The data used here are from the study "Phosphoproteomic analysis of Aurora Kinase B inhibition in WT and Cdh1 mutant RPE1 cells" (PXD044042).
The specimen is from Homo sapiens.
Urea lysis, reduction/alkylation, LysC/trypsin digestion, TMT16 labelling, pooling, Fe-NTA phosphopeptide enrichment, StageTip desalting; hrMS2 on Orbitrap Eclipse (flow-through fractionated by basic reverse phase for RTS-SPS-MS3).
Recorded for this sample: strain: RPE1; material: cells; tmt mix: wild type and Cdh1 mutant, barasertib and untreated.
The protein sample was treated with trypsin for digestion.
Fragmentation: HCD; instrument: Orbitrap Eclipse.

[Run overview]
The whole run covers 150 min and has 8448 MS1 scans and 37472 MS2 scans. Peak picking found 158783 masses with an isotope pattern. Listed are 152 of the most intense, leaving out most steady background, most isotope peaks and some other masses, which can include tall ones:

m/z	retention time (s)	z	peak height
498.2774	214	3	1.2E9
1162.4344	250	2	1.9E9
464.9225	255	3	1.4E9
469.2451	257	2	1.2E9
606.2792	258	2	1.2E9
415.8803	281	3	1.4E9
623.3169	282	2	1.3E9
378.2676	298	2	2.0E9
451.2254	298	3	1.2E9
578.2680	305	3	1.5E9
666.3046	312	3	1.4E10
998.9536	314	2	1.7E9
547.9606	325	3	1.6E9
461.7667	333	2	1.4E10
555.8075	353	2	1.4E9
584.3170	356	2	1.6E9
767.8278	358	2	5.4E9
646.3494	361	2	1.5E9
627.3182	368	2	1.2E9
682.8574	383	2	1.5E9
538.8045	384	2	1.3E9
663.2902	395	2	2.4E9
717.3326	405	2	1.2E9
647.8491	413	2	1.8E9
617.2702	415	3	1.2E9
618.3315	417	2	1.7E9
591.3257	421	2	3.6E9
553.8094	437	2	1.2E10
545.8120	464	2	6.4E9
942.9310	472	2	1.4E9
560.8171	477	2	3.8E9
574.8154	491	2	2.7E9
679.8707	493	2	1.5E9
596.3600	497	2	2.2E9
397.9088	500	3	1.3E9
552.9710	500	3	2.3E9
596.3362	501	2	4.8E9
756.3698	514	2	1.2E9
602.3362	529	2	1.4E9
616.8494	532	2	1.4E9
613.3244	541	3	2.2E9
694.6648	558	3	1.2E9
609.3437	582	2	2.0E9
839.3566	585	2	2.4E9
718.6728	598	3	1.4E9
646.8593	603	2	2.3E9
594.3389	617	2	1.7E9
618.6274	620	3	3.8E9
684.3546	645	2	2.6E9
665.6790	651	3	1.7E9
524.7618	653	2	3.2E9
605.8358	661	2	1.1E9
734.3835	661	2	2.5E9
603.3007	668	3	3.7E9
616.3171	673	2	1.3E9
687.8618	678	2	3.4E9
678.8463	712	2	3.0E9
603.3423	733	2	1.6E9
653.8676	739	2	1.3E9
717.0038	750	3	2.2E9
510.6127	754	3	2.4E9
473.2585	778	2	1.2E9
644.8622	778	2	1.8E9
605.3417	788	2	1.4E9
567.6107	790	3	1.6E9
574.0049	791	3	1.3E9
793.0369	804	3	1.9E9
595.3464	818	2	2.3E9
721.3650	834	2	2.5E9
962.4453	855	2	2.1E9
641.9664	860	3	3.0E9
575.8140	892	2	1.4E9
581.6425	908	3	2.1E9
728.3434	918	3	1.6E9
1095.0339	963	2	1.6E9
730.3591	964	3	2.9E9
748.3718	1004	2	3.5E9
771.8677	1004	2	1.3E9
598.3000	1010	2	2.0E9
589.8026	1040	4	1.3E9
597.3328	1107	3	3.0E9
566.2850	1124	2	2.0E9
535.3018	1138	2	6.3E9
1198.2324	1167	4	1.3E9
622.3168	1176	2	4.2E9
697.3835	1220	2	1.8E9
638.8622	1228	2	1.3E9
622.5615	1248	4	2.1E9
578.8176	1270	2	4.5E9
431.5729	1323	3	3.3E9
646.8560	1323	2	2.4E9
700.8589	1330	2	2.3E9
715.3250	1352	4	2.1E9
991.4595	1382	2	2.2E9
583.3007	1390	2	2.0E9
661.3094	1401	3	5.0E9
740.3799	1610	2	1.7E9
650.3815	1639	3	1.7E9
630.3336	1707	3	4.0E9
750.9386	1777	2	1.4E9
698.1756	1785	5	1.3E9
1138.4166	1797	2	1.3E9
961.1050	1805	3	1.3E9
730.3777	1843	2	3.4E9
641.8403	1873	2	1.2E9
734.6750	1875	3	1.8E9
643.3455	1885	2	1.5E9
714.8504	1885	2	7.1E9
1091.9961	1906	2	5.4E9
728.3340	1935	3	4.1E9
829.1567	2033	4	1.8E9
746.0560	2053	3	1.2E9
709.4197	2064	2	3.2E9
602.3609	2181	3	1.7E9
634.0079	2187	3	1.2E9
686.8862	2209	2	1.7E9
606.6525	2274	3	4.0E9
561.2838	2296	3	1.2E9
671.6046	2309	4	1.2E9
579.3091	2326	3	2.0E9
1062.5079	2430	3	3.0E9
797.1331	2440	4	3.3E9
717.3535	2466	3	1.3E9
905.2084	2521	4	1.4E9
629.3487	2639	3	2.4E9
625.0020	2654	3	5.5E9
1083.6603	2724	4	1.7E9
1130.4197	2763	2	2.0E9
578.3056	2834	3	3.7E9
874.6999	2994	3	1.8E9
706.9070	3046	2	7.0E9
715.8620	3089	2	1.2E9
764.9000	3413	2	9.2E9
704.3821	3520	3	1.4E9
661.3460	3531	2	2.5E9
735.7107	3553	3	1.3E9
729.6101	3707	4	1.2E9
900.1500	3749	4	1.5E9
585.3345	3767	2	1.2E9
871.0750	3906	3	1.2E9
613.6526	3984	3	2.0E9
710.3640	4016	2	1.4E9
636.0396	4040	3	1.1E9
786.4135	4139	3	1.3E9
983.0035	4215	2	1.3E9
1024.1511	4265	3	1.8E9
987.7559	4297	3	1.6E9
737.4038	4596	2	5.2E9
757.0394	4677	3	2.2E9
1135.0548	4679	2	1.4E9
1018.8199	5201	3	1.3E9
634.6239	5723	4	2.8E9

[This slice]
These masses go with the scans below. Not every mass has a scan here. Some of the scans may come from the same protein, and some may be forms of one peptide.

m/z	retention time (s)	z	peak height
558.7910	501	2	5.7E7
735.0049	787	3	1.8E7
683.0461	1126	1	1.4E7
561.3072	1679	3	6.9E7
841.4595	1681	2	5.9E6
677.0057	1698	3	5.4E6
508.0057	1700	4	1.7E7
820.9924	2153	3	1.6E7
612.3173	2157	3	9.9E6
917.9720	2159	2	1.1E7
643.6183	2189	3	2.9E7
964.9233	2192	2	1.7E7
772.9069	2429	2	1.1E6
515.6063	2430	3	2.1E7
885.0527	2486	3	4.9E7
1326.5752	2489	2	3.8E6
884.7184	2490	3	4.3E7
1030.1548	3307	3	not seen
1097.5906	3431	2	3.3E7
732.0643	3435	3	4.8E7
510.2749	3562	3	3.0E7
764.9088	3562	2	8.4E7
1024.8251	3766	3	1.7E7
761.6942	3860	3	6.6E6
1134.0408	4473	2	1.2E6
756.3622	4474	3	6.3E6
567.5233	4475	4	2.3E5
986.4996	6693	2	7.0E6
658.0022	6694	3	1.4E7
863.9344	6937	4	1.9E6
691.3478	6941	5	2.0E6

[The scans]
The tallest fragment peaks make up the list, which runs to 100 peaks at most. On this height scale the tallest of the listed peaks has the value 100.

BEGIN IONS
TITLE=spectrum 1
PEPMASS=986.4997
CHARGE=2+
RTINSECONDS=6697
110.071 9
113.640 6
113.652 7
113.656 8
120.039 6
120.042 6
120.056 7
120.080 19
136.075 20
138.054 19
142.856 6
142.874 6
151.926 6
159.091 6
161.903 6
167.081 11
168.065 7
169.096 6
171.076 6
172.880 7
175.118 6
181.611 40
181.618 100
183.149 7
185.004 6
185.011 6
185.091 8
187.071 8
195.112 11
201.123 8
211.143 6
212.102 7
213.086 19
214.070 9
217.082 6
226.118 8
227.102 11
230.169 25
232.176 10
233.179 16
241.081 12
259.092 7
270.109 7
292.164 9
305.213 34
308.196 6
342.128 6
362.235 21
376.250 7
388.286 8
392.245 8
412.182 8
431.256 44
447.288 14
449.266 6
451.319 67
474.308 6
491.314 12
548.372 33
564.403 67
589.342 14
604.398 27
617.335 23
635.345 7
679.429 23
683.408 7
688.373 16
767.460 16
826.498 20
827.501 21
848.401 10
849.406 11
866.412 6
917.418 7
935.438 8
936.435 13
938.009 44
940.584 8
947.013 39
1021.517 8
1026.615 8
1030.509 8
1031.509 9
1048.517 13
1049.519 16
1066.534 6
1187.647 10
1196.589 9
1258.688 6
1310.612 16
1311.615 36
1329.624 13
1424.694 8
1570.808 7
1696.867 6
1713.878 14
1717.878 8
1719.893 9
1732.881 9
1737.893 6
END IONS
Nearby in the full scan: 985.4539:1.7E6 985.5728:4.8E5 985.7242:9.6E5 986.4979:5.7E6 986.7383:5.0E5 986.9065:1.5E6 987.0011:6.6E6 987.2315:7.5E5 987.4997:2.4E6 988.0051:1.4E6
Peaks accounted for: 120.080 -> F immonium; 159.091 -> W immonium; 305.213 -> tag ion; 362.235 -> b(1)+; 431.256 -> b(2)-H3PO4+; 451.319 -> y(1)+; 564.403 -> y(2)+; 617.335 -> b(3)-H3PO4+; 679.429 -> y(3)+; 688.373 -> b(4)-H3PO4+; 826.498 -> y(4)+; 827.501 -> y(4)+ isotope; 848.401 -> b(5)-H3PO4+; 849.406 -> b(5)-H3PO4+ isotope; 935.438 -> b(6)-H3PO4+; 1026.615 -> y(6)+; 1048.517 -> b(7)-H3PO4+; 1049.519 -> b(7)-H3PO4+ isotope; 1310.612 -> b(9)-H3PO4+
Candidate peptides:
* (+304.21)-GS(+79.97)WAC(+57.02)SIFDLK(+304.21) | high
* (+304.21)-GSWAC(+57.02)S(+79.97)IFDLK(+304.21) | very low
Protein: Dedicator of cytokinesis protein 7 (DOCK7, Q96N67)

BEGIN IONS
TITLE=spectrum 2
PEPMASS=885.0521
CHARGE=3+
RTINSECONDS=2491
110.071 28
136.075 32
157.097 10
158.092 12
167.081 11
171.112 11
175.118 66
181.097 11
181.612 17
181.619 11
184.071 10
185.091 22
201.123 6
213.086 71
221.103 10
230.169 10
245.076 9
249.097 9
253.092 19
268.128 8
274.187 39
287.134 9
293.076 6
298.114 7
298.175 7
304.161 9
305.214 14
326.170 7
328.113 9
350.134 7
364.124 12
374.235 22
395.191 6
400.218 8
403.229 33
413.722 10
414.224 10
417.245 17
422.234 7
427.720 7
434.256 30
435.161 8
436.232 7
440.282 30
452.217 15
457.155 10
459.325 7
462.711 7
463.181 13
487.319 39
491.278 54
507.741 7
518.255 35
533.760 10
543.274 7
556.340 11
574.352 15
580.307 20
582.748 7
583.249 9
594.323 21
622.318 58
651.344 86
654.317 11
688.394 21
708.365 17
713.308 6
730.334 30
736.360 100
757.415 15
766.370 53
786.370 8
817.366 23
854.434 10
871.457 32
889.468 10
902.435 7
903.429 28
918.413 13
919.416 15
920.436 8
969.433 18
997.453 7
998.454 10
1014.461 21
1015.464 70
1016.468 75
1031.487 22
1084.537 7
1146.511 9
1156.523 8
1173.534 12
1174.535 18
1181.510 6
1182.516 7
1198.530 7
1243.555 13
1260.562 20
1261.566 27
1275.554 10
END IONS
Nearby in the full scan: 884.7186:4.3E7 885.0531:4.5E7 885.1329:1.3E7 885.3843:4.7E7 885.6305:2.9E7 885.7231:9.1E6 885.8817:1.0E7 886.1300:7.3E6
Peaks accounted for: 158.092 -> y(1)-NH3+; 175.118 -> y(1)+; 274.187 -> y(2)+; 305.214 -> tag ion; 326.170 -> int PDI; 328.113 -> int PDD; 403.229 -> y(3)+; 457.155 -> int PDDE; 487.319 -> b(2)-H3PO4+; 518.255 -> y(4)+; 574.352 -> b(3)-H3PO4+; 654.317 -> b(3)-H2O+; 688.394 -> b(4)-H3PO4+; 713.308 -> y(6)-NH3+; 730.334 -> y(6)+; 786.370 -> b(4)+; 817.366 -> y(7)+; 918.413 -> y(8)+; 919.416 -> y(8)+ isotope; 969.433 -> b(6)-H3PO4+; 997.453 -> y(9)-H2O+; 998.454 -> y(9)-H2O+ isotope; 1015.464 -> y(9)+; 1016.468 -> y(9)+ isotope; 1173.534 -> y(11)+; 1174.535 -> y(11)+ isotope; 1181.510 -> b(8)-H3PO4+; 1182.516 -> b(8)-H3PO4+ isotope; 1260.562 -> y(12)+; 1261.566 -> y(12)+ isotope
Candidate peptides:
* (+304.21)-S(+79.97)LSNS(+79.97)NPDISGTPTSPDDEVR at M+1 | high
Protein: Dedicator of cytokinesis protein 7 (DOCK7, Q96N67)

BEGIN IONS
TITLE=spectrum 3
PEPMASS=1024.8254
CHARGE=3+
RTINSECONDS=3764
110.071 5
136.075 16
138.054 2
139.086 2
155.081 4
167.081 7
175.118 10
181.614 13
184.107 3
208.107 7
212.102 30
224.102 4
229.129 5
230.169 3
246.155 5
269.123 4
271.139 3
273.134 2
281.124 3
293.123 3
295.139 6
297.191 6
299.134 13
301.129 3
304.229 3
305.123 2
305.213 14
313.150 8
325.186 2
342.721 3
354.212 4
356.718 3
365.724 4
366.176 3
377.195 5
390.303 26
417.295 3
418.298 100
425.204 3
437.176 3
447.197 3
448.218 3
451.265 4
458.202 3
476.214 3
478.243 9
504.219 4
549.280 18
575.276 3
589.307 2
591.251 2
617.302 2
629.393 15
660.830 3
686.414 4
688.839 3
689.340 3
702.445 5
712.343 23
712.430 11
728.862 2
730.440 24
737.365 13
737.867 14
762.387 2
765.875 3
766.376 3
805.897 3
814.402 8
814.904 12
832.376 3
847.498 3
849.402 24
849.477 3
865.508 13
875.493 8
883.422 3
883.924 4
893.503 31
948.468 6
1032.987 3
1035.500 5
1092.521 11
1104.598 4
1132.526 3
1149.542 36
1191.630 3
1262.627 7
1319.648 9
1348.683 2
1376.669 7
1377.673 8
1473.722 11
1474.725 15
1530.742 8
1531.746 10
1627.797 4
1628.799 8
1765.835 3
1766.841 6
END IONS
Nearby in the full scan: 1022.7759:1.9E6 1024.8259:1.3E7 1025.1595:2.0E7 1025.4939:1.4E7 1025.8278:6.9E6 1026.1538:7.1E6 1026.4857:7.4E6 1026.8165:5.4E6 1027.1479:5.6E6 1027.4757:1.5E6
Peaks accounted for: 110.071 -> H immonium; 136.075 -> Y immonium; 155.081 -> int PG; 175.118 -> y(1)+; 184.107 -> int PN-CO; 212.102 -> int PN; 229.129 -> y(2)-NH3+; 246.155 -> y(2)+; 269.123 -> int GPGG; 273.134 -> int HY-CO; 281.124 -> int PNS-H2O; 295.139 -> int PNT-H2O; 299.134 -> int PNS; 301.129 -> int HY; 305.213 -> tag ion; 313.150 -> int PNT; 325.186 -> int PGGL; 366.176 -> int PGPGG; 377.195 -> y(3)+; 390.303 -> a(1)+; 418.298 -> b(1)+; 425.204 -> y(7)++; 476.214 -> int PNTY; 478.243 -> y(4)+; 549.280 -> y(5)+; 575.276 -> y(11)++; 629.393 -> b(3)+; 688.839 -> y(14)++; 689.340 -> y(14)++ isotope; 702.445 -> a(4)+; 712.343 -> y(6)+; 712.430 -> b(4)-H2O+; 730.440 -> b(4)+; 737.365 -> y(15)++; 737.867 -> y(15)++ isotope; 765.875 -> y(16)++; 766.376 -> y(16)++ isotope; 814.402 -> y(17)++; 814.904 -> y(17)++ isotope; 832.376 -> y(7)-NH3+; 849.402 -> y(7)+; 865.508 -> a(5)+; 875.493 -> b(5)-H2O+; 893.503 -> b(5)+; 948.468 -> y(8)+; 1035.500 -> y(9)+; 1092.521 -> y(10)+; 1104.598 -> b(7)+; 1132.526 -> y(11)-NH3+; 1149.542 -> y(11)+; 1191.630 -> b(8)+; 1262.627 -> y(12)+; 1319.648 -> y(13)+; 1376.669 -> y(14)+; 1377.673 -> y(14)+ isotope; 1473.722 -> y(15)+; 1474.725 -> y(15)+ isotope; 1530.742 -> y(16)+; 1531.746 -> y(16)+ isotope; 1627.797 -> y(17)+; 1628.799 -> y(17)+ isotope
Candidate peptides:
* (+304.21)-LPNTYPNSSS(+79.97)PGPGGLGGSVHYATMAR | moderate
* (+304.21)-LPNTYPNSS(+79.97)SPGPGGLGGSVHYATMAR | very low
Protein: Dedicator of cytokinesis protein 7 (DOCK7, Q96N67)

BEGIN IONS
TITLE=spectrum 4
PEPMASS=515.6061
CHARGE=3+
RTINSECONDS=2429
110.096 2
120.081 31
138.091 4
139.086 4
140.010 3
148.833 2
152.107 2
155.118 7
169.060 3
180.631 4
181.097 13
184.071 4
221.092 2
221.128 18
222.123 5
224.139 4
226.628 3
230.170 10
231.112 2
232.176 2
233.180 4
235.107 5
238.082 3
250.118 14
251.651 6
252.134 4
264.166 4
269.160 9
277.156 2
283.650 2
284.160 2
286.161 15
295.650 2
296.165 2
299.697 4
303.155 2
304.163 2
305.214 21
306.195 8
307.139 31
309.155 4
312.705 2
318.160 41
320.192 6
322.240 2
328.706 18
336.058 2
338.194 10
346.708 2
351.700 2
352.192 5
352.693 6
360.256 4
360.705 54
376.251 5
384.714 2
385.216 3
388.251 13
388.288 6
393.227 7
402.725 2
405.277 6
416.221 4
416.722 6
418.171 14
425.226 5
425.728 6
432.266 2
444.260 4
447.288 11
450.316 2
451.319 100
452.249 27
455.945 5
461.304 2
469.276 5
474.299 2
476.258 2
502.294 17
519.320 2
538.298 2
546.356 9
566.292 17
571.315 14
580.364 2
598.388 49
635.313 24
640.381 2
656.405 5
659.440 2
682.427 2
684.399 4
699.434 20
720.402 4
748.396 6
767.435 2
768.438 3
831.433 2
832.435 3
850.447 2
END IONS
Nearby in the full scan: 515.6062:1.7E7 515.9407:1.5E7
Peaks accounted for: 120.081 -> F immonium; 299.697 -> y(2)++; 305.214 -> tag ion; 451.319 -> y(1)+; 452.249 -> b(1)+; 502.294 -> b(2)-CH4SO+; 538.298 -> a(2)+; 566.292 -> b(2)+; 598.388 -> y(2)+; 635.313 -> b(3)-H3PO4+; 699.434 -> y(3)+; 748.396 -> b(4)-H3PO4+
Candidate peptides:
* (+304.21)-M(+15.99)NS(+79.97)LTFK(+304.21) | very high
Protein: Dedicator of cytokinesis protein 7 (DOCK7, Q96N67)

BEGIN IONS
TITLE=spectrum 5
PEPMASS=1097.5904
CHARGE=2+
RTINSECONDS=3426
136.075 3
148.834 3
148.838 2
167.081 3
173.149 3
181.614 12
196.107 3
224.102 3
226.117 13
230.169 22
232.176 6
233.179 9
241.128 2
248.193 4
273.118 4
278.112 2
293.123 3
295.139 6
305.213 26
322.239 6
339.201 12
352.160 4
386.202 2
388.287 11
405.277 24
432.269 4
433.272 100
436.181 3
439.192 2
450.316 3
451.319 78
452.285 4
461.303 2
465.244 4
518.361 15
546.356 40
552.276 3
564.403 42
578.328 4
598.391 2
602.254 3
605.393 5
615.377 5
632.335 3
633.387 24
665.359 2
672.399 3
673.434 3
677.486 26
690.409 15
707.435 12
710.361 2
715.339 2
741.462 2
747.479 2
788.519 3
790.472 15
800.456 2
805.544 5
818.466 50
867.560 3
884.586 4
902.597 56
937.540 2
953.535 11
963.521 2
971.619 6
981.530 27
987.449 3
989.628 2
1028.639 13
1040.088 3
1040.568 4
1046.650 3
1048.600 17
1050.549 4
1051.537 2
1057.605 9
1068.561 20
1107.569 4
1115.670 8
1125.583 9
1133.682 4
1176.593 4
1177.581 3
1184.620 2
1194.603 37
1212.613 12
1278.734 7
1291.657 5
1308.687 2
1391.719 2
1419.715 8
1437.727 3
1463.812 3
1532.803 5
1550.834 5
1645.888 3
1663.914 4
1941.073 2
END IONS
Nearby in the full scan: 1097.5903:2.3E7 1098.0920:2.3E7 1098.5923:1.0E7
Peaks accounted for: 136.075 -> Y immonium; 226.117 -> int PQ; 273.118 -> int SGQ; 305.213 -> tag ion; 339.201 -> int PQL; 386.202 -> int ISGQ; 405.277 -> a(1)+; 433.272 -> b(1)+; 436.181 -> int SGQY; 451.319 -> y(1)+; 452.285 -> int PQLL; 518.361 -> a(2)+; 546.356 -> b(2)+; 564.403 -> y(2)+; 605.393 -> a(3)+; 615.377 -> b(3)-H2O+; 633.387 -> b(3)+; 672.399 -> b(4)-H2O+; 677.486 -> y(3)+; 690.409 -> b(4)+; 788.519 -> y(4)-NH3+; 790.472 -> a(5)+; 800.456 -> b(5)-H2O+; 805.544 -> y(4)+; 818.466 -> b(5)+; 902.597 -> y(5)+; 953.535 -> a(6)+; 963.521 -> b(6)-H2O+; 971.619 -> y(6)-H3PO4+; 981.530 -> b(6)+; 1028.639 -> y(7)-H3PO4+; 1040.568 -> a(7)+; 1048.600 -> precursor-H3PO4++; 1050.549 -> b(7)-H2O+; 1051.537 -> b(7)-NH3+; 1068.561 -> b(7)+; 1107.569 -> b(8)-H2O+; 1115.670 -> y(8)-H3PO4+; 1125.583 -> b(8)+; 1194.603 -> b(9)-H3PO4+; 1278.734 -> y(9)-H3PO4+; 1291.657 -> b(10)-H3PO4+; 1419.715 -> b(11)-H3PO4+; 1463.812 -> y(11)-H3PO4+; 1532.803 -> b(12)-H3PO4+; 1550.834 -> y(12)-H3PO4+; 1645.888 -> b(13)-H3PO4+
Candidate peptides:
* (+304.21)-QISGQYSGS(+79.97)PQLLK(+304.21) | very high
Protein: Dedicator of cytokinesis protein 7 (DOCK7, Q96N67)

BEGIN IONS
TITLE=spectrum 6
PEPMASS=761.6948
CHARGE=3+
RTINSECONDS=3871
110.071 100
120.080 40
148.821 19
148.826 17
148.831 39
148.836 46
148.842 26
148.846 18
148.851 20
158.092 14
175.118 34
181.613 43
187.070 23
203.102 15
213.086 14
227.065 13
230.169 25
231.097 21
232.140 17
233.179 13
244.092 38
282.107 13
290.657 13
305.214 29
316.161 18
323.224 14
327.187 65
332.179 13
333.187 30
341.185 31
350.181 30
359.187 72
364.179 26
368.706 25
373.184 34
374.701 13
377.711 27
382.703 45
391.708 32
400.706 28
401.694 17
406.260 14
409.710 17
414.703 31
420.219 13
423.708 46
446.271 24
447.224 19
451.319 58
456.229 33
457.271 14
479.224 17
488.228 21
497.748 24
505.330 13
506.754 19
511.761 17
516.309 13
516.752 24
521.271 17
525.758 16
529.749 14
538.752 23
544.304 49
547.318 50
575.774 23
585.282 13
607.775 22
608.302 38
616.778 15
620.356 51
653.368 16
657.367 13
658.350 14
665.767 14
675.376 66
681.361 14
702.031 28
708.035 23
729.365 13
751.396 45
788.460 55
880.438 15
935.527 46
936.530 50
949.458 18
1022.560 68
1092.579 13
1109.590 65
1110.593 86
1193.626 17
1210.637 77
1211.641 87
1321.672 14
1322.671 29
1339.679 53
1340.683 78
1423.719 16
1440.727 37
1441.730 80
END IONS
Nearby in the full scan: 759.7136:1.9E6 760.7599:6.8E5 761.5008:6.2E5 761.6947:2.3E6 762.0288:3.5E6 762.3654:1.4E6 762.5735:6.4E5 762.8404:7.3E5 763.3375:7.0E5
Peaks accounted for: 110.071 -> H immonium; 120.080 -> F immonium; 158.092 -> y(1)-NH3+; 175.118 -> y(1)+; 232.140 -> y(2)+; 305.214 -> tag ion; 316.161 -> y(3)-NH3+; 333.187 -> y(3)+; 373.184 -> b(4)-H3PO4++; 423.708 -> b(5)-H3PO4++; 446.271 -> y(4)+; 488.228 -> b(6)-H3PO4++; 521.271 -> b(2)-H3PO4+; 538.752 -> b(7)-H3PO4++; 547.318 -> y(5)+; 608.302 -> b(3)-H3PO4+; 657.367 -> y(6)-H2O+; 658.350 -> y(6)-NH3+; 665.767 -> b(9)-H2O++; 675.376 -> y(6)+; 788.460 -> y(7)+; 935.527 -> y(8)+; 936.530 -> y(8)+ isotope; 1022.560 -> y(9)+; 1109.590 -> y(10)+; 1110.593 -> y(10)+ isotope; 1210.637 -> y(11)+; 1211.641 -> y(11)+ isotope; 1321.672 -> y(12)-H2O+; 1339.679 -> y(12)+; 1340.683 -> y(12)+ isotope; 1440.727 -> y(13)+
Candidate peptides:
* (+304.21)-M(+15.99)S(+79.97)SHTETSSFLQTLTGR | moderate
* (+304.21)-M(+15.99)SS(+79.97)HTETSSFLQTLTGR | very low
Protein: Dedicator of cytokinesis protein 7 (DOCK7, Q96N67)

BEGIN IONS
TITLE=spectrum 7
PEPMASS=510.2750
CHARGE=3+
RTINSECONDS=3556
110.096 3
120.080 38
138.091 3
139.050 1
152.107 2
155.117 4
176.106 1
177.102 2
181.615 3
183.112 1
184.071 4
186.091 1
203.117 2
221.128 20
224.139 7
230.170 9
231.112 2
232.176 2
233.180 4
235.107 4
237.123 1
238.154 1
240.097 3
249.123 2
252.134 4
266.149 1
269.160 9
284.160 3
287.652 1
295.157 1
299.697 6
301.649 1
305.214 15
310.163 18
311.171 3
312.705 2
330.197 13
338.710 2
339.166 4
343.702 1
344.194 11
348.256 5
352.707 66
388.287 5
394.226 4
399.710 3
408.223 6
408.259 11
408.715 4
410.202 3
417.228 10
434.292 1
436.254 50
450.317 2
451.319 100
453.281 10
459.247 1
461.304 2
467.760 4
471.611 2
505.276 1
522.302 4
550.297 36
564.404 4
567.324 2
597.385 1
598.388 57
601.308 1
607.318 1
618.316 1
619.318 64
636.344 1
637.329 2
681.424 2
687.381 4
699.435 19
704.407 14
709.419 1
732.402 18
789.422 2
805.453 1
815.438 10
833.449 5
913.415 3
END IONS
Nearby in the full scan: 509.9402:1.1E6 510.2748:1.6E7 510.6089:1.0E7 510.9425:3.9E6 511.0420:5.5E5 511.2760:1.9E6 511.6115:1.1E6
Relative to scan 4, the neutral mass is about 15.99 Da lighter. Shared peaks include that scan's y(1)+, y(2)+, y(2)++ and y(3)+. Shifted by that mass: that scan's b(1)+ to 436.254, b(2)+ to 550.297.
Peaks accounted for: 120.080 -> F immonium; 221.128 -> int TF-CO; 231.112 -> int TF-H2O; 249.123 -> int TF; 299.697 -> y(2)++; 305.214 -> tag ion; 408.259 -> a(1)+; 434.292 -> y(1)-NH3+; 436.254 -> b(1)+; 451.319 -> y(1)+; 522.302 -> a(2)+; 550.297 -> b(2)+; 598.388 -> y(2)+; 619.318 -> b(3)-H3PO4+; 681.424 -> y(3)-H2O+; 699.435 -> y(3)+; 732.402 -> b(4)-H3PO4+; 833.449 -> b(5)-H3PO4+; 913.415 -> b(5)-H2O+
Candidate peptides:
* (+304.21)-MNS(+79.97)LTFK(+304.21) | very high
Protein: Dedicator of cytokinesis protein 7 (DOCK7, Q96N67)

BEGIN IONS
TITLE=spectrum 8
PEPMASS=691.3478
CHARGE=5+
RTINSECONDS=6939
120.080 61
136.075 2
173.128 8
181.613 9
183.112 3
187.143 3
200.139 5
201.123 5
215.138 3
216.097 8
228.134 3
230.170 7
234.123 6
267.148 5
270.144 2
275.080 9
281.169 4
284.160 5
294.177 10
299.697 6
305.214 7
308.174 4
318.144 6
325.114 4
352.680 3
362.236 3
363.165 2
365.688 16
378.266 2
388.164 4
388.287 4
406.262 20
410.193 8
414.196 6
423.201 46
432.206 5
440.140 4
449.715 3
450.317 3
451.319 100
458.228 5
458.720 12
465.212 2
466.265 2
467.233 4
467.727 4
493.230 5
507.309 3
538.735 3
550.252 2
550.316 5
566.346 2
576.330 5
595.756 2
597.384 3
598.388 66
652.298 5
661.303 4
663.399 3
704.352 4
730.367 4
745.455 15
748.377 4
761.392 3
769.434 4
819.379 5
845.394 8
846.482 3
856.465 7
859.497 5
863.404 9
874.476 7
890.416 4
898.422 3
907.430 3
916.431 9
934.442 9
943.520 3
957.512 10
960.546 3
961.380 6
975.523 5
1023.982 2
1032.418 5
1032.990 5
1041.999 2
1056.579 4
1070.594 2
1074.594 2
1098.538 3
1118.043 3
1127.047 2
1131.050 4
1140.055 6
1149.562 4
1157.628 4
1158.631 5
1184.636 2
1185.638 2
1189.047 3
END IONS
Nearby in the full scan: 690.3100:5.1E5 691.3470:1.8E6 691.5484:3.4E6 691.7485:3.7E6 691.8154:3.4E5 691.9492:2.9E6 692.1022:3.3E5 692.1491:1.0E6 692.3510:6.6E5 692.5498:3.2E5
Peaks accounted for: 120.080 -> F immonium; 173.128 -> int TV-CO; 183.112 -> int TV-H2O; 187.143 -> int LT-CO; 200.139 -> int NL-CO; 201.123 -> int TV; 215.138 -> int LT; 216.097 -> int TN; 228.134 -> int NL; 270.144 -> int PAT; 275.080 -> int C(+57.02)N; 299.697 -> y(2)++; 305.214 -> tag ion; 363.165 -> int TNF; 378.266 -> a(1)+; 388.164 -> int C(+57.02)NL; 406.262 -> b(1)+; 451.319 -> y(1)+; 507.309 -> b(2)+; 576.330 -> b(3)-H3PO4+; 598.388 -> y(2)+; 745.455 -> y(3)+; 748.377 -> b(5)-H3PO4+; 859.497 -> y(4)+; 863.404 -> b(6)-H3PO4+; 934.442 -> b(7)-H3PO4+; 943.520 -> y(5)-NH3+; 960.546 -> y(5)+; 961.380 -> b(6)+; 1032.418 -> b(7)+; 1189.047 -> b(19)-NH3++
Candidate peptides:
* (+304.21)-TTS(+79.97)GDDAC(+57.02)NLTSFRPATLTVTNFFK(+304.21) | high
Protein: Dedicator of cytokinesis protein 7 (DOCK7, Q96N67)

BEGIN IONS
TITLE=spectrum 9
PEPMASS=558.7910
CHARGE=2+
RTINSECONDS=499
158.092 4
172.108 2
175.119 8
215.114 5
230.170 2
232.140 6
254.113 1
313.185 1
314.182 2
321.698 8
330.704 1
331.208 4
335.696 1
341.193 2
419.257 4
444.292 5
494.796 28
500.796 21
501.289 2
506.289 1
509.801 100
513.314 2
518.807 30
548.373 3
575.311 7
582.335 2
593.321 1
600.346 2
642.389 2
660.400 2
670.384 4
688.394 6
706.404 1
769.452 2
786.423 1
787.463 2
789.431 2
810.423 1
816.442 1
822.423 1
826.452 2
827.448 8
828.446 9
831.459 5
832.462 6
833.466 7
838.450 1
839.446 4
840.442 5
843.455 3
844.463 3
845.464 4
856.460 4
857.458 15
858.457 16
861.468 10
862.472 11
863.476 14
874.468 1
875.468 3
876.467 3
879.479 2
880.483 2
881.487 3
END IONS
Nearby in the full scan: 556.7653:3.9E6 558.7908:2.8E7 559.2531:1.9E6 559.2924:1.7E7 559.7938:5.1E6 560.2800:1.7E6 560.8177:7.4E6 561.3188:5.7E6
Peaks accounted for: 158.092 -> y(1)-NH3+; 175.119 -> y(1)+; 215.114 -> y(2)-NH3+; 232.140 -> y(2)+; 314.182 -> y(3)-NH3+; 331.208 -> y(3)+; 419.257 -> b(1)+; 444.292 -> y(4)+; 506.289 -> b(2)+; 509.801 -> precursor-H3PO4++; 513.314 -> y(5)-H3PO4+; 575.311 -> b(3)-H3PO4+; 600.346 -> y(6)-H3PO4+; 688.394 -> b(4)-H3PO4+; 787.463 -> b(5)-H3PO4+
Candidate peptides:
* (+304.21)-NSS(+79.97)IVGR | very high
Protein: Dedicator of cytokinesis protein 7 (DOCK7, Q96N67) (or a close relative)

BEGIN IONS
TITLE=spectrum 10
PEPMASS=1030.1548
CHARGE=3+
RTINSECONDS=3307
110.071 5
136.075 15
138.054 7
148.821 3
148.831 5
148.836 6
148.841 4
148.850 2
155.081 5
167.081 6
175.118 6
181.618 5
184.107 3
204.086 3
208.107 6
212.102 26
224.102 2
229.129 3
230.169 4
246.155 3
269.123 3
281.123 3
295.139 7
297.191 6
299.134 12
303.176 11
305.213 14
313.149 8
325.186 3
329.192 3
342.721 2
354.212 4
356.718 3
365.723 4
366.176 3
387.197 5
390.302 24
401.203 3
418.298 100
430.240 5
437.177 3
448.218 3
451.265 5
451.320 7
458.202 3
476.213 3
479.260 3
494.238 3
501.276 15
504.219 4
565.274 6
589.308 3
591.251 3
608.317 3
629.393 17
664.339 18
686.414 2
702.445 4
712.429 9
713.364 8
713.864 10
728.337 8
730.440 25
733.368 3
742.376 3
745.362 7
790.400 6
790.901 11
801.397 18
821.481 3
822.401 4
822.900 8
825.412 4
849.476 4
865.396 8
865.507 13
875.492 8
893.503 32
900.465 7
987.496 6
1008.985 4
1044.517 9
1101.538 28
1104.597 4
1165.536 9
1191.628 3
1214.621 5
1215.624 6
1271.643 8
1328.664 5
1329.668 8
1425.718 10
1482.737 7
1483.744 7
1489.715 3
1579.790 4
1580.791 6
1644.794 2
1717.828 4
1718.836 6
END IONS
Peaks accounted for: 110.071 -> H immonium; 136.075 -> Y immonium; 175.118 -> y(1)+; 212.102 -> int GPG; 229.129 -> y(2)-NH3+; 246.155 -> y(2)+; 269.123 -> int GPGG; 281.123 -> int PNS-H2O; 295.139 -> int PNT-H2O; 299.134 -> int PNS; 305.213 -> tag ion; 313.149 -> int PNT; 325.186 -> int PGGL; 329.192 -> y(3)-CH4SO+; 366.176 -> int PGPGG; 390.302 -> a(1)+; 418.298 -> b(1)+; 430.240 -> y(4)-CH4SO+; 476.213 -> int PNTY; 479.260 -> int PGPGGL; 494.238 -> y(4)+; 501.276 -> y(5)-CH4SO+; 565.274 -> y(5)+; 629.393 -> b(3)+; 664.339 -> y(6)-CH4SO+; 702.445 -> a(4)+; 712.429 -> b(4)-H2O+; 713.364 -> y(15)-CH4SO++; 713.864 -> y(15)-CH4SO++ isotope; 728.337 -> y(6)+; 730.440 -> b(4)+; 745.362 -> y(15)++; 790.400 -> y(17)-CH4SO++; 790.901 -> y(17)-CH4SO++ isotope; 801.397 -> y(7)-CH4SO+; 822.401 -> y(17)++; 865.396 -> y(7)+; 865.507 -> a(5)+; 875.492 -> b(5)-H2O+; 893.503 -> b(5)+; 900.465 -> y(8)-CH4SO+; 987.496 -> y(9)-CH4SO+; 1044.517 -> y(10)-CH4SO+; 1101.538 -> y(11)-CH4SO+; 1104.597 -> b(7)+; 1165.536 -> y(11)+; 1191.628 -> b(8)+; 1214.621 -> y(12)-CH4SO+; 1215.624 -> y(12)-CH4SO+ isotope; 1271.643 -> y(13)-CH4SO+; 1328.664 -> y(14)-CH4SO+; 1425.718 -> y(15)-CH4SO+; 1482.737 -> y(16)-CH4SO+; 1483.744 -> y(16)-CH4SO+ isotope; 1489.715 -> y(15)+; 1579.790 -> y(17)-CH4SO+; 1580.791 -> y(17)-CH4SO+ isotope
Candidate peptides:
* (+304.21)-LPNTYPNSSS(+79.97)PGPGGLGGSVHYATM(+15.99)AR | moderate
* (+304.21)-LPNTYPNSS(+79.97)SPGPGGLGGSVHYATM(+15.99)AR | very low
Protein: Dedicator of cytokinesis protein 7 (DOCK7, Q96N67)

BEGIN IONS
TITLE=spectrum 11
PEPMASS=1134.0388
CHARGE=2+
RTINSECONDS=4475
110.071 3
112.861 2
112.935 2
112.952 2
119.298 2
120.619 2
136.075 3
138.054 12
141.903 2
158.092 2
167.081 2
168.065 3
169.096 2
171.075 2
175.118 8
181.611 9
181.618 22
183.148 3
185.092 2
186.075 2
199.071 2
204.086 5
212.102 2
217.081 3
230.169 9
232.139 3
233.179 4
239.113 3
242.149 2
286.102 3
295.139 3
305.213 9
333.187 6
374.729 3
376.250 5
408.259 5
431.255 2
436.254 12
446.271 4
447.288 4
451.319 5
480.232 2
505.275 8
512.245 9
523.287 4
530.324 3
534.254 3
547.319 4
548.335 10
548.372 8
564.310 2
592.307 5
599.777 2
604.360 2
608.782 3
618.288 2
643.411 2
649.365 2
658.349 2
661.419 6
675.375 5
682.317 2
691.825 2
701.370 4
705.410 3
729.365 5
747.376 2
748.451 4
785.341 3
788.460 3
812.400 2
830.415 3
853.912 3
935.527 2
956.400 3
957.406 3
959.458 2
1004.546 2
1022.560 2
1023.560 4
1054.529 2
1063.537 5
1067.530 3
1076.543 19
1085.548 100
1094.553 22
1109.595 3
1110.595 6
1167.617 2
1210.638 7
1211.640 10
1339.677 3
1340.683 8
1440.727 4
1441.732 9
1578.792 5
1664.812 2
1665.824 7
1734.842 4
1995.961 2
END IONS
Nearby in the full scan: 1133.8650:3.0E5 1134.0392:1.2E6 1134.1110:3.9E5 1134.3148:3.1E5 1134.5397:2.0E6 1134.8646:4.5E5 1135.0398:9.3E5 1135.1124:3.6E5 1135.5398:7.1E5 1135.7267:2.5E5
Peaks accounted for: 110.071 -> H immonium; 158.092 -> y(1)-NH3+; 175.118 -> y(1)+; 232.139 -> y(2)+; 305.213 -> tag ion; 333.187 -> y(3)+; 408.259 -> a(1)+; 436.254 -> b(1)+; 446.271 -> y(4)+; 505.275 -> b(2)-H3PO4+; 547.319 -> y(5)+; 592.307 -> b(3)-H3PO4+; 658.349 -> y(6)-NH3+; 675.375 -> y(6)+; 729.365 -> b(4)-H3PO4+; 788.460 -> y(7)+; 830.415 -> b(5)-H3PO4+; 935.527 -> y(8)+; 959.458 -> b(6)-H3PO4+; 1004.546 -> y(9)-H2O+; 1022.560 -> y(9)+; 1109.595 -> y(10)+; 1210.638 -> y(11)+; 1211.640 -> y(11)+ isotope; 1339.677 -> y(12)+; 1440.727 -> y(13)+; 1664.812 -> y(15)+
Candidate peptides:
* (+304.21)-MS(+79.97)SHTETSSFLQTLTGR | low
* (+304.21)-MSS(+79.97)HTETSSFLQTLTGR | low
Protein: Dedicator of cytokinesis protein 7 (DOCK7, Q96N67)

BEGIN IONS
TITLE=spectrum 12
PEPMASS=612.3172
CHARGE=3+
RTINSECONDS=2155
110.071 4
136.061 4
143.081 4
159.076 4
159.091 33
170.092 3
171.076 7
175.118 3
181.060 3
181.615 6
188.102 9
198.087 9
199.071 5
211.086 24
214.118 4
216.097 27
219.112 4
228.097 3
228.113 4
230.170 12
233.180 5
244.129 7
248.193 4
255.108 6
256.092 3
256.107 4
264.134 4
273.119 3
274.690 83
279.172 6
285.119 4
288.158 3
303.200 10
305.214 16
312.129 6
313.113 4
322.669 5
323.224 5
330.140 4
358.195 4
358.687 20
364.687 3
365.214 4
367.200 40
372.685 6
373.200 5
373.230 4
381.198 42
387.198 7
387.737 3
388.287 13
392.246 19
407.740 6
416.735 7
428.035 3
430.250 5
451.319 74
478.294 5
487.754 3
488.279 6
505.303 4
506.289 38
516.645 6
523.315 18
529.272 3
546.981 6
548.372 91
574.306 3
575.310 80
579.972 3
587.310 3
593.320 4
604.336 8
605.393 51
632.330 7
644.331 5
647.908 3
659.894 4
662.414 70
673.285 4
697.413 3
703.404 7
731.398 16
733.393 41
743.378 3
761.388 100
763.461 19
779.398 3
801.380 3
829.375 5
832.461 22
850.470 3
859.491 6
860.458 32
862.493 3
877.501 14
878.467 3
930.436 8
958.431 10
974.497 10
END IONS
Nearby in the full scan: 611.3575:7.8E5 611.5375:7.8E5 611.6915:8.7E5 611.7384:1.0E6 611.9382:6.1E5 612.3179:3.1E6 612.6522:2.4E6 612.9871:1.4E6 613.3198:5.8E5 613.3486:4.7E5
Peaks accounted for: 159.076 -> int TG; 159.091 -> W immonium; 188.102 -> int NT-CO; 198.087 -> int NT-H2O; 214.118 -> int VN; 216.097 -> int NT; 255.108 -> int NTG-H2O; 273.119 -> int NTG; 274.690 -> y(2)++; 303.200 -> y(3)++; 305.214 -> tag ion; 330.140 -> int NTGG; 373.230 -> y(5)-H2O++; 392.246 -> b(1)+; 430.250 -> y(6)-H2O++; 451.319 -> y(1)+; 478.294 -> a(2)+; 488.279 -> b(2)-H2O+; 506.289 -> b(2)+; 548.372 -> y(2)+; 575.310 -> b(3)-H3PO4+; 605.393 -> y(3)+; 662.414 -> y(4)+; 673.285 -> b(3)+; 761.388 -> b(4)-H3PO4+; 763.461 -> y(5)+; 859.491 -> y(6)-H2O+; 860.458 -> b(5)-H3PO4+; 877.501 -> y(6)+; 930.436 -> a(5)+; 958.431 -> b(5)+; 974.497 -> b(6)-H3PO4+
Candidate peptides:
* (+304.21)-SNS(+79.97)WVNTGGPK(+304.21) | very high
Protein: Dedicator of cytokinesis protein 7 (DOCK7, Q96N67)

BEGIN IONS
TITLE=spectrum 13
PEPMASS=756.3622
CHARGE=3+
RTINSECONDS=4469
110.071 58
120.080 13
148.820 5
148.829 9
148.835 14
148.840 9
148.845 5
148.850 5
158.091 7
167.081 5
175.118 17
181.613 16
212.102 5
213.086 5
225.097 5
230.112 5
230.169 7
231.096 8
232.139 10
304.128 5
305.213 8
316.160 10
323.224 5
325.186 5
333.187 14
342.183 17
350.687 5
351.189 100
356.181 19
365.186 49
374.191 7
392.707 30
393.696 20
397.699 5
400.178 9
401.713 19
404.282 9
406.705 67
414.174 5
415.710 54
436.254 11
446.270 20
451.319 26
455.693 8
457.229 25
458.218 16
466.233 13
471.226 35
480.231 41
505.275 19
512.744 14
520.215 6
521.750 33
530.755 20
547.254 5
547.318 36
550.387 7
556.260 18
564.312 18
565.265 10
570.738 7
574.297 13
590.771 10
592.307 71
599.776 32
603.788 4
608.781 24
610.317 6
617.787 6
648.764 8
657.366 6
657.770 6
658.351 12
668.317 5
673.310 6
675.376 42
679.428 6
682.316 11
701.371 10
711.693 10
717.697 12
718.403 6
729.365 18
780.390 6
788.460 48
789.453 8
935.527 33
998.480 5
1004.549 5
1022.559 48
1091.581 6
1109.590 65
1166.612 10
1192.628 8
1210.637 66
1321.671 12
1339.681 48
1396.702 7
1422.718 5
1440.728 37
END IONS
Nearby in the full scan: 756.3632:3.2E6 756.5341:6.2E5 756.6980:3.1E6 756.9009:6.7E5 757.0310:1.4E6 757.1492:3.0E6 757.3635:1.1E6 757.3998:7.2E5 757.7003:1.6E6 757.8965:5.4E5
Peaks accounted for: 110.071 -> H immonium; 120.080 -> F immonium; 158.091 -> y(1)-NH3+; 175.118 -> y(1)+; 212.102 -> int QT-H2O; 213.086 -> int TE-H2O; 225.097 -> int SH; 230.112 -> int QT; 231.096 -> int TE; 232.139 -> y(2)+; 305.213 -> tag ion; 316.160 -> y(3)-NH3+; 333.187 -> y(3)+; 365.186 -> b(4)-H3PO4++; 414.174 -> b(4)++; 415.710 -> b(5)-H3PO4++; 436.254 -> b(1)+; 446.270 -> y(4)+; 455.693 -> b(5)-H2O++; 480.231 -> b(6)-H3PO4++; 505.275 -> b(2)-H3PO4+; 520.215 -> b(6)-H2O++; 530.755 -> b(7)-H3PO4++; 547.318 -> y(5)+; 570.738 -> b(7)-H2O++; 592.307 -> b(3)-H3PO4+; 617.787 -> b(9)-H3PO4++; 657.366 -> y(6)-H2O+; 657.770 -> b(9)-H2O++; 658.351 -> y(6)-NH3+; 675.376 -> y(6)+; 729.365 -> b(4)-H3PO4+; 780.390 -> y(14)-H2O++; 788.460 -> y(7)+; 935.527 -> y(8)+; 1004.549 -> y(9)-H2O+; 1022.559 -> y(9)+; 1091.581 -> y(10)-H2O+; 1109.590 -> y(10)+; 1192.628 -> y(11)-H2O+; 1210.637 -> y(11)+; 1321.671 -> y(12)-H2O+; 1339.681 -> y(12)+; 1422.718 -> y(13)-H2O+; 1440.728 -> y(13)+
Candidate peptides:
* (+304.21)-MS(+79.97)SHTETSSFLQTLTGR | high
* (+304.21)-MSS(+79.97)HTETSSFLQTLTGR | very low
Protein: Dedicator of cytokinesis protein 7 (DOCK7, Q96N67)

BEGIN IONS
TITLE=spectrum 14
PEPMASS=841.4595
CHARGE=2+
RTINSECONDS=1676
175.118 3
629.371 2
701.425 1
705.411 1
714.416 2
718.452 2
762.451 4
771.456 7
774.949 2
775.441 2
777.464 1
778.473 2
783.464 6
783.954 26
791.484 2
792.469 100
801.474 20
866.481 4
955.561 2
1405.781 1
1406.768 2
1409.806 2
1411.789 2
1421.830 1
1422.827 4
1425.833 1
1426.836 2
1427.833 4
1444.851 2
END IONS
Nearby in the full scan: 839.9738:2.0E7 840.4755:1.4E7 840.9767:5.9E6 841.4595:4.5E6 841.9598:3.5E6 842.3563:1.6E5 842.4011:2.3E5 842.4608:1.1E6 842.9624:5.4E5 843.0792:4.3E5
Peaks accounted for: 175.118 -> y(1)+; 629.371 -> y(5)+; 701.425 -> b(4)-NH3+; 705.411 -> b(11)-H3PO4++; 718.452 -> b(4)+; 792.469 -> precursor-H3PO4++; 866.481 -> y(8)-H3PO4+; 955.561 -> b(7)-H3PO4+; 1409.806 -> b(11)-H3PO4+
Candidate peptides:
* (+304.21)-SAVRPAS(+79.97)LNLNR | high
Protein: Dedicator of cytokinesis protein 7 (DOCK7, Q96N67)

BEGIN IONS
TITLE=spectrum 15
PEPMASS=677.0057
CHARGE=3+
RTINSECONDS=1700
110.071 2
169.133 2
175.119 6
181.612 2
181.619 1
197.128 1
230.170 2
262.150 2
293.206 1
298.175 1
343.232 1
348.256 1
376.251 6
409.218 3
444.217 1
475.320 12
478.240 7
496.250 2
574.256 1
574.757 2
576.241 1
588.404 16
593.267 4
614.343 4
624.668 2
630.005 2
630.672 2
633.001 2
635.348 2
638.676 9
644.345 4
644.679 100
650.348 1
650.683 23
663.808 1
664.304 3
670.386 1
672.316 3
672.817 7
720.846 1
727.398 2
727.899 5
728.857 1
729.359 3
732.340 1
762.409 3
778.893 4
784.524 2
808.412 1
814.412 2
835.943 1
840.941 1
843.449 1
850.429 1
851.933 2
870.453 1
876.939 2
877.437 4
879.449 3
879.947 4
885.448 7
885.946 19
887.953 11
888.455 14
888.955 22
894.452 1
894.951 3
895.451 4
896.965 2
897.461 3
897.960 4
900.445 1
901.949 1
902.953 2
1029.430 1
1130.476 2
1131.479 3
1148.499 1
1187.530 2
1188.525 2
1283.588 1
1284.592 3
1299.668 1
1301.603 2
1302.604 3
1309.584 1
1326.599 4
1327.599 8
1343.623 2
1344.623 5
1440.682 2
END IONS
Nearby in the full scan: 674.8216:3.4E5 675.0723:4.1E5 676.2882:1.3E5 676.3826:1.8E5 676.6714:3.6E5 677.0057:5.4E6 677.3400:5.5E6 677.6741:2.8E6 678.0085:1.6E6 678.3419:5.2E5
Peaks accounted for: 110.071 -> H immonium; 175.119 -> y(1)+; 262.150 -> y(2)+; 348.256 -> a(1)+; 376.251 -> b(1)+; 409.218 -> y(3)+; 475.320 -> b(2)+; 478.240 -> y(4)-H3PO4+; 574.256 -> y(9)-H3PO4++; 588.404 -> b(3)+; 593.267 -> y(5)-H3PO4+; 644.345 -> precursor-H3PO4+++; 672.316 -> y(11)-H3PO4++; 727.398 -> b(10)++; 728.857 -> y(12)-H3PO4++; 784.524 -> b(5)+; 1343.623 -> y(11)-H3PO4+
Candidate peptides:
* (+304.21)-AVLPVTC(+57.02)HRDS(+79.97)FSR | high
Protein: Dedicator of cytokinesis protein 7 (DOCK7, Q96N67)

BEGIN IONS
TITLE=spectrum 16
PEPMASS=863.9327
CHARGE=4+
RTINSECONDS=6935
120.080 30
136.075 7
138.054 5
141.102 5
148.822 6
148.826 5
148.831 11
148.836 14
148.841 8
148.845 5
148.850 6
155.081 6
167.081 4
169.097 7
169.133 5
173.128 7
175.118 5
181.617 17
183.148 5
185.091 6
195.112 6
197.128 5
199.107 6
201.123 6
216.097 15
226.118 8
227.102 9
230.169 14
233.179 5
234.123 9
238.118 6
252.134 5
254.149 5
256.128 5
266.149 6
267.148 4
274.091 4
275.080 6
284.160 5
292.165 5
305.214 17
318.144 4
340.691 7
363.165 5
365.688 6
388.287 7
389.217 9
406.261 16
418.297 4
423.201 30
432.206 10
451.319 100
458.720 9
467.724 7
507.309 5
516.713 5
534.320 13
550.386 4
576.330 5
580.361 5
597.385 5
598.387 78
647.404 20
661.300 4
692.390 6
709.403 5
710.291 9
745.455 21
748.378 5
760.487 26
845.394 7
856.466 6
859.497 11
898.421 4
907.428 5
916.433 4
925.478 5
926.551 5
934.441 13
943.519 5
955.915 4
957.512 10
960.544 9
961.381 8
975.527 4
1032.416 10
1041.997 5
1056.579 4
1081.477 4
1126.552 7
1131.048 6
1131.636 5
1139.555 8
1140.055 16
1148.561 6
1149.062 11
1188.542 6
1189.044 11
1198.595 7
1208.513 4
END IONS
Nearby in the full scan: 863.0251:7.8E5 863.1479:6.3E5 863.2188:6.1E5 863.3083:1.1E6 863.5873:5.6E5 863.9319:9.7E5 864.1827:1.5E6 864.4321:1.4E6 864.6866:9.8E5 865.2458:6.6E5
The same neutral mass as scan 8, at another charge and at about the same time. The peaks in common include scan 8's b(2)+, b(6)+, b(7)+, y(1)+, y(2)+, y(3)+, y(4)+ and y(5)+.
Peaks accounted for: 120.080 -> F immonium; 305.214 -> tag ion; 363.165 -> int TNF; 406.261 -> b(1)+; 451.319 -> y(1)+; 507.309 -> b(2)+; 576.330 -> b(3)-H3PO4+; 598.387 -> y(2)+; 745.455 -> y(3)+; 748.378 -> b(5)-H3PO4+; 859.497 -> y(4)+; 934.441 -> b(7)-H3PO4+; 943.519 -> y(5)-NH3+; 955.915 -> b(14)++; 960.544 -> y(5)+; 961.381 -> b(6)+; 1032.416 -> b(7)+; 1081.477 -> b(17)-H2O++; 1148.561 -> b(19)-H3PO4++; 1149.062 -> b(19)-H3PO4++ isotope; 1188.542 -> b(19)-H2O++; 1189.044 -> b(19)-NH3++; 1208.513 -> b(9)-H3PO4+
Candidate peptides:
* (+304.21)-TTS(+79.97)GDDAC(+57.02)NLTSFRPATLTVTNFFK(+304.21) | high
Protein: Dedicator of cytokinesis protein 7 (DOCK7, Q96N67)

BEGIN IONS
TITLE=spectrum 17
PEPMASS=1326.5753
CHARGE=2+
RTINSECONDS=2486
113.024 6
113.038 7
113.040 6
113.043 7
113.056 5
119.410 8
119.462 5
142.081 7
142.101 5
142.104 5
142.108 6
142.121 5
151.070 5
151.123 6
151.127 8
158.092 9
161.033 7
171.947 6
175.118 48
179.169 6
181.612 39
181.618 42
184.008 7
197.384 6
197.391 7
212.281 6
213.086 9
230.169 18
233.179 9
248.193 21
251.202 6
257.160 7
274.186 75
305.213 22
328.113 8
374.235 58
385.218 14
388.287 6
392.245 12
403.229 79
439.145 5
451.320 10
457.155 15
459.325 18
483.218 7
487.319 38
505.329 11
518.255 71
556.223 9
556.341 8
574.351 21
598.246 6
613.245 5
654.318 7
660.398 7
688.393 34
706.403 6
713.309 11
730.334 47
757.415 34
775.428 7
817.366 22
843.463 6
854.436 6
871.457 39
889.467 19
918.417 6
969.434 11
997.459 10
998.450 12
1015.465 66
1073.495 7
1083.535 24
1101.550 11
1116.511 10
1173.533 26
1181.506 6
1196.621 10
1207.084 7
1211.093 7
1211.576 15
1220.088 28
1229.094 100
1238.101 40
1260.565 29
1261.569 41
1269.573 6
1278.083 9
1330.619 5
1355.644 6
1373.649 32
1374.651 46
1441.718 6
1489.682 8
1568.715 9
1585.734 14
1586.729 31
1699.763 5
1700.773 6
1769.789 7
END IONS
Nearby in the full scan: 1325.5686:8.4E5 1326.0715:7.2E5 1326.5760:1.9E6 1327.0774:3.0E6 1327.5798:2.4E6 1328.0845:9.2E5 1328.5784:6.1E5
Peaks accounted for: 158.092 -> y(1)-NH3+; 175.118 -> y(1)+; 213.086 -> int PD; 257.160 -> y(2)-NH3+; 274.186 -> y(2)+; 305.213 -> tag ion; 328.113 -> int PDD; 385.218 -> y(3)-H2O+; 392.245 -> b(1)+; 403.229 -> y(3)+; 457.155 -> int PDDE; 487.319 -> b(2)-H2O+; 505.329 -> b(2)+; 518.255 -> y(4)+; 556.223 -> int PDDEV; 574.351 -> b(3)-H3PO4+; 613.245 -> int PTSPDD; 654.318 -> b(3)-H2O+; 688.393 -> b(4)-H3PO4+; 713.309 -> y(6)-NH3+; 730.334 -> y(6)+; 817.366 -> y(7)+; 918.417 -> y(8)+; 969.434 -> b(6)-H3PO4+; 997.459 -> y(9)-H2O+; 1015.465 -> y(9)+; 1116.511 -> y(10)+; 1173.533 -> y(11)+; 1181.506 -> b(8)-H3PO4+; 1260.565 -> y(12)+; 1261.569 -> y(12)+ isotope; 1355.644 -> y(13)-H2O+; 1373.649 -> y(13)+; 1374.651 -> y(13)+ isotope; 1568.715 -> y(15)-NH3+; 1585.734 -> y(15)+; 1699.763 -> y(16)+; 1700.773 -> y(16)+ isotope
Candidate peptides:
* (+304.21)-SLS(+79.97)NS(+79.97)NPDISGTPTSPDDEVR | high
* (+304.21)-S(+79.97)LSNS(+79.97)NPDISGTPTSPDDEVR | very low
Protein: Dedicator of cytokinesis protein 7 (DOCK7, Q96N67)

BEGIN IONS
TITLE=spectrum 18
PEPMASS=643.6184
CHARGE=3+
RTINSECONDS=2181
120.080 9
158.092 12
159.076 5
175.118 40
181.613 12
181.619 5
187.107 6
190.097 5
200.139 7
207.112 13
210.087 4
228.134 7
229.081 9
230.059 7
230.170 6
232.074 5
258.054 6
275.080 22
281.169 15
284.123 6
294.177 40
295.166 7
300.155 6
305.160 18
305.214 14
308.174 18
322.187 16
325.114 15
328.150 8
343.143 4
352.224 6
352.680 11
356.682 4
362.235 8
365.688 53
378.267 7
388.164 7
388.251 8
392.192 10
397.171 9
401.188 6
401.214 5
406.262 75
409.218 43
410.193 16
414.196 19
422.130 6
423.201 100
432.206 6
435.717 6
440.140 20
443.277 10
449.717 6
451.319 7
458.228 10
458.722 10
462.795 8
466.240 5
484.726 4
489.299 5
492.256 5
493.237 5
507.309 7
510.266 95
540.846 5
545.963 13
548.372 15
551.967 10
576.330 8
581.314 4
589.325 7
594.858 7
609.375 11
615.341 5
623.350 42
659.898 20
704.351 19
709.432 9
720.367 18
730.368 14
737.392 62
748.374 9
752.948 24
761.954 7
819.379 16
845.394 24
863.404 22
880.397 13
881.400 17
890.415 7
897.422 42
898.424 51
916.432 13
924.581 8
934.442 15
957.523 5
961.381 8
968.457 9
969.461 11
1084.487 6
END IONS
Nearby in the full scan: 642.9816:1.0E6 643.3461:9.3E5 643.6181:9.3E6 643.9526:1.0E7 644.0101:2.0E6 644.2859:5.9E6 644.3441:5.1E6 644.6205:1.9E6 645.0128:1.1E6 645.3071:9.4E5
Compared with scan 16, the neutral mass is about 1523.87 Da lighter. Shared peaks include scan 16's b(1)+, b(2)+ and b(6)+.
Peaks accounted for: 120.080 -> F immonium; 158.092 -> y(1)-NH3+; 175.118 -> y(1)+; 305.160 -> y(2)-NH3+; 305.214 -> tag ion; 322.187 -> y(2)+; 378.267 -> a(1)+; 388.164 -> int C(+57.02)NL; 392.192 -> y(3)-NH3+; 406.262 -> b(1)+; 409.218 -> y(3)+; 489.299 -> b(2)-H2O+; 492.256 -> y(4)-H2O+; 493.237 -> y(4)-NH3+; 507.309 -> b(2)+; 510.266 -> y(4)+; 576.330 -> b(3)-H3PO4+; 623.350 -> y(5)+; 720.367 -> y(6)-NH3+; 737.392 -> y(6)+; 748.374 -> b(5)-H3PO4+; 863.404 -> b(6)-H3PO4+; 880.397 -> y(7)-NH3+; 897.422 -> y(7)+; 934.442 -> b(7)-H3PO4+; 961.381 -> b(6)+; 968.457 -> y(8)+
Candidate peptides:
* (+304.21)-TTS(+79.97)GDDAC(+57.02)NLTSFR | high
Protein: Dedicator of cytokinesis protein 7 (DOCK7, Q96N67)

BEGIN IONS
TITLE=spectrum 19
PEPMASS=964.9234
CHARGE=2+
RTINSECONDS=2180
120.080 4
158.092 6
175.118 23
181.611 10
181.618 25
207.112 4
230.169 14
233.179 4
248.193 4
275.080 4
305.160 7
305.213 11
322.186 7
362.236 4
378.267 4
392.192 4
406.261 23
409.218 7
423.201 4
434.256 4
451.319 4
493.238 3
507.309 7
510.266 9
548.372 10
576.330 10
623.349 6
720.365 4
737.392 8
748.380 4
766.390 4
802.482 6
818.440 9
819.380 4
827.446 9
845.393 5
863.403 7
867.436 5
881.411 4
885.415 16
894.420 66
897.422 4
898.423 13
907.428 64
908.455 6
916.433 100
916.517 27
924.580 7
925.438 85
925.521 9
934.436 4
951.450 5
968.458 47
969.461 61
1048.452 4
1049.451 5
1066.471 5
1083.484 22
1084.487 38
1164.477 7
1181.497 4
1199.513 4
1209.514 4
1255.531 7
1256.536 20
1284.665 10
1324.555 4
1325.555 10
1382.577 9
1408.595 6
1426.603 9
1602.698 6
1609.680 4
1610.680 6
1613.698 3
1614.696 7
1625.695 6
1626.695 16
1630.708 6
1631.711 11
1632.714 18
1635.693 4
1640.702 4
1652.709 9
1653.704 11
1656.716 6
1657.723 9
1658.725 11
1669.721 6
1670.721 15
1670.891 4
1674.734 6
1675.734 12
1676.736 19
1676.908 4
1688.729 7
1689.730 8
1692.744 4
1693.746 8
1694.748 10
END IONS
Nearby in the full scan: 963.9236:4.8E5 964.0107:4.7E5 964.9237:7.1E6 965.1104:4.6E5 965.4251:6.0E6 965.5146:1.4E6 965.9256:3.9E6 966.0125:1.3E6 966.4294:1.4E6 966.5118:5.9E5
The same neutral mass as scan 18, at another charge and at about the same time. Shared peaks include that scan's y(1)+, y(2)+, y(3)+, y(4)+, y(5)+, y(6)+, y(7)+ and y(8)+.
Peaks accounted for: 120.080 -> F immonium; 158.092 -> y(1)-NH3+; 175.118 -> y(1)+; 305.160 -> y(2)-NH3+; 305.213 -> tag ion; 322.186 -> y(2)+; 378.267 -> a(1)+; 392.192 -> y(3)-NH3+; 406.261 -> b(1)+; 409.218 -> y(3)+; 493.238 -> y(4)-NH3+; 507.309 -> b(2)+; 510.266 -> y(4)+; 576.330 -> b(3)-H3PO4+; 623.349 -> y(5)+; 720.365 -> y(6)-NH3+; 737.392 -> y(6)+; 748.380 -> b(5)-H3PO4+; 863.403 -> b(6)-H3PO4+; 897.422 -> y(7)+; 934.436 -> b(7)-H3PO4+; 968.458 -> y(8)+; 1083.484 -> y(9)+; 1255.531 -> y(11)+; 1324.555 -> y(12)-H3PO4+
Candidate peptides:
* (+304.21)-TTS(+79.97)GDDAC(+57.02)NLTSFR | very high
Protein: Dedicator of cytokinesis protein 7 (DOCK7, Q96N67)

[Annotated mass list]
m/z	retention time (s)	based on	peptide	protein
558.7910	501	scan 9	(+304.21)-NSS(+79.97)IVGR	DOCK7 (or a close relative)
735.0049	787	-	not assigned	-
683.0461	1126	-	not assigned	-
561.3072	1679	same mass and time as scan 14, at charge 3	(+304.21)-SAVRPAS(+79.97)LNLNR	DOCK7
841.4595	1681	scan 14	(+304.21)-SAVRPAS(+79.97)LNLNR	DOCK7
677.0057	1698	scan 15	(+304.21)-AVLPVTC(+57.02)HRDS(+79.97)FSR	DOCK7
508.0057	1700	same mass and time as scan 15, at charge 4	(+304.21)-AVLPVTC(+57.02)HRDS(+79.97)FSR	DOCK7
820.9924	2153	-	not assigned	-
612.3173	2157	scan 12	(+304.21)-SNS(+79.97)WVNTGGPK(+304.21)	DOCK7
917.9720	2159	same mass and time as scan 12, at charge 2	(+304.21)-SNS(+79.97)WVNTGGPK(+304.21)	DOCK7
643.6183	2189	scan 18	(+304.21)-TTS(+79.97)GDDAC(+57.02)NLTSFR	DOCK7
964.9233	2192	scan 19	(+304.21)-TTS(+79.97)GDDAC(+57.02)NLTSFR	DOCK7
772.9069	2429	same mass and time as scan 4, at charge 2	(+304.21)-M(+15.99)NS(+79.97)LTFK(+304.21)	DOCK7
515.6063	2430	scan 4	(+304.21)-M(+15.99)NS(+79.97)LTFK(+304.21)	DOCK7
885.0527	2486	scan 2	(+304.21)-S(+79.97)LSNS(+79.97)NPDISGTPTSPDDEVR at M+1	DOCK7
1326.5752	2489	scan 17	(+304.21)-SLS(+79.97)NS(+79.97)NPDISGTPTSPDDEVR (site uncertain)	DOCK7
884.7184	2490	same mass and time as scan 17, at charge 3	(+304.21)-SLS(+79.97)NS(+79.97)NPDISGTPTSPDDEVR (site uncertain)	DOCK7
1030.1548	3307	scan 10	(+304.21)-LPNTYPNSSS(+79.97)PGPGGLGGSVHYATM(+15.99)AR (site uncertain)	DOCK7
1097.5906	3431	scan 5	(+304.21)-QISGQYSGS(+79.97)PQLLK(+304.21)	DOCK7
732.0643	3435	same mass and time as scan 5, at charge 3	(+304.21)-QISGQYSGS(+79.97)PQLLK(+304.21)	DOCK7
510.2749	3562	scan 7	(+304.21)-MNS(+79.97)LTFK(+304.21)	DOCK7
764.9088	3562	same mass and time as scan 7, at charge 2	(+304.21)-MNS(+79.97)LTFK(+304.21)	DOCK7
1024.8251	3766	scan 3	(+304.21)-LPNTYPNSSS(+79.97)PGPGGLGGSVHYATMAR (site uncertain)	DOCK7
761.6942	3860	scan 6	(+304.21)-M(+15.99)S(+79.97)SHTETSSFLQTLTGR (site uncertain)	DOCK7
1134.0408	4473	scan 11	(+304.21)-MS(+79.97)SHTETSSFLQTLTGR (site uncertain)	DOCK7
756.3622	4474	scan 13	(+304.21)-MS(+79.97)SHTETSSFLQTLTGR (site uncertain)	DOCK7
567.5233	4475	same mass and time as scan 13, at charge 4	(+304.21)-MS(+79.97)SHTETSSFLQTLTGR (site uncertain)	DOCK7
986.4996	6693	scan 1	(+304.21)-GS(+79.97)WAC(+57.02)SIFDLK(+304.21) (site uncertain)	DOCK7
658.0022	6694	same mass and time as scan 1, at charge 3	(+304.21)-GS(+79.97)WAC(+57.02)SIFDLK(+304.21) (site uncertain)	DOCK7
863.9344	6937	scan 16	(+304.21)-TTS(+79.97)GDDAC(+57.02)NLTSFRPATLTVTNFFK(+304.21)	DOCK7
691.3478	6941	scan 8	(+304.21)-TTS(+79.97)GDDAC(+57.02)NLTSFRPATLTVTNFFK(+304.21)	DOCK7

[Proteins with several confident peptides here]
- Scans 1, 2, 3, 4, 5, 6, 7, 8, 9, 10, 11, 12, 13, 14, 15, 16, 17, 18 and 19: 12 peptides of Dedicator of cytokinesis protein 7 (DOCK7, Q96N67). These scans cover residues 22-35, 189-199, 438-444, 450-474, 855-893, 896-916, 927-937, 962-978, 1381-1387 and 2119-2132 of its 2140 residues. 1 of the peptides could also come from a close relative.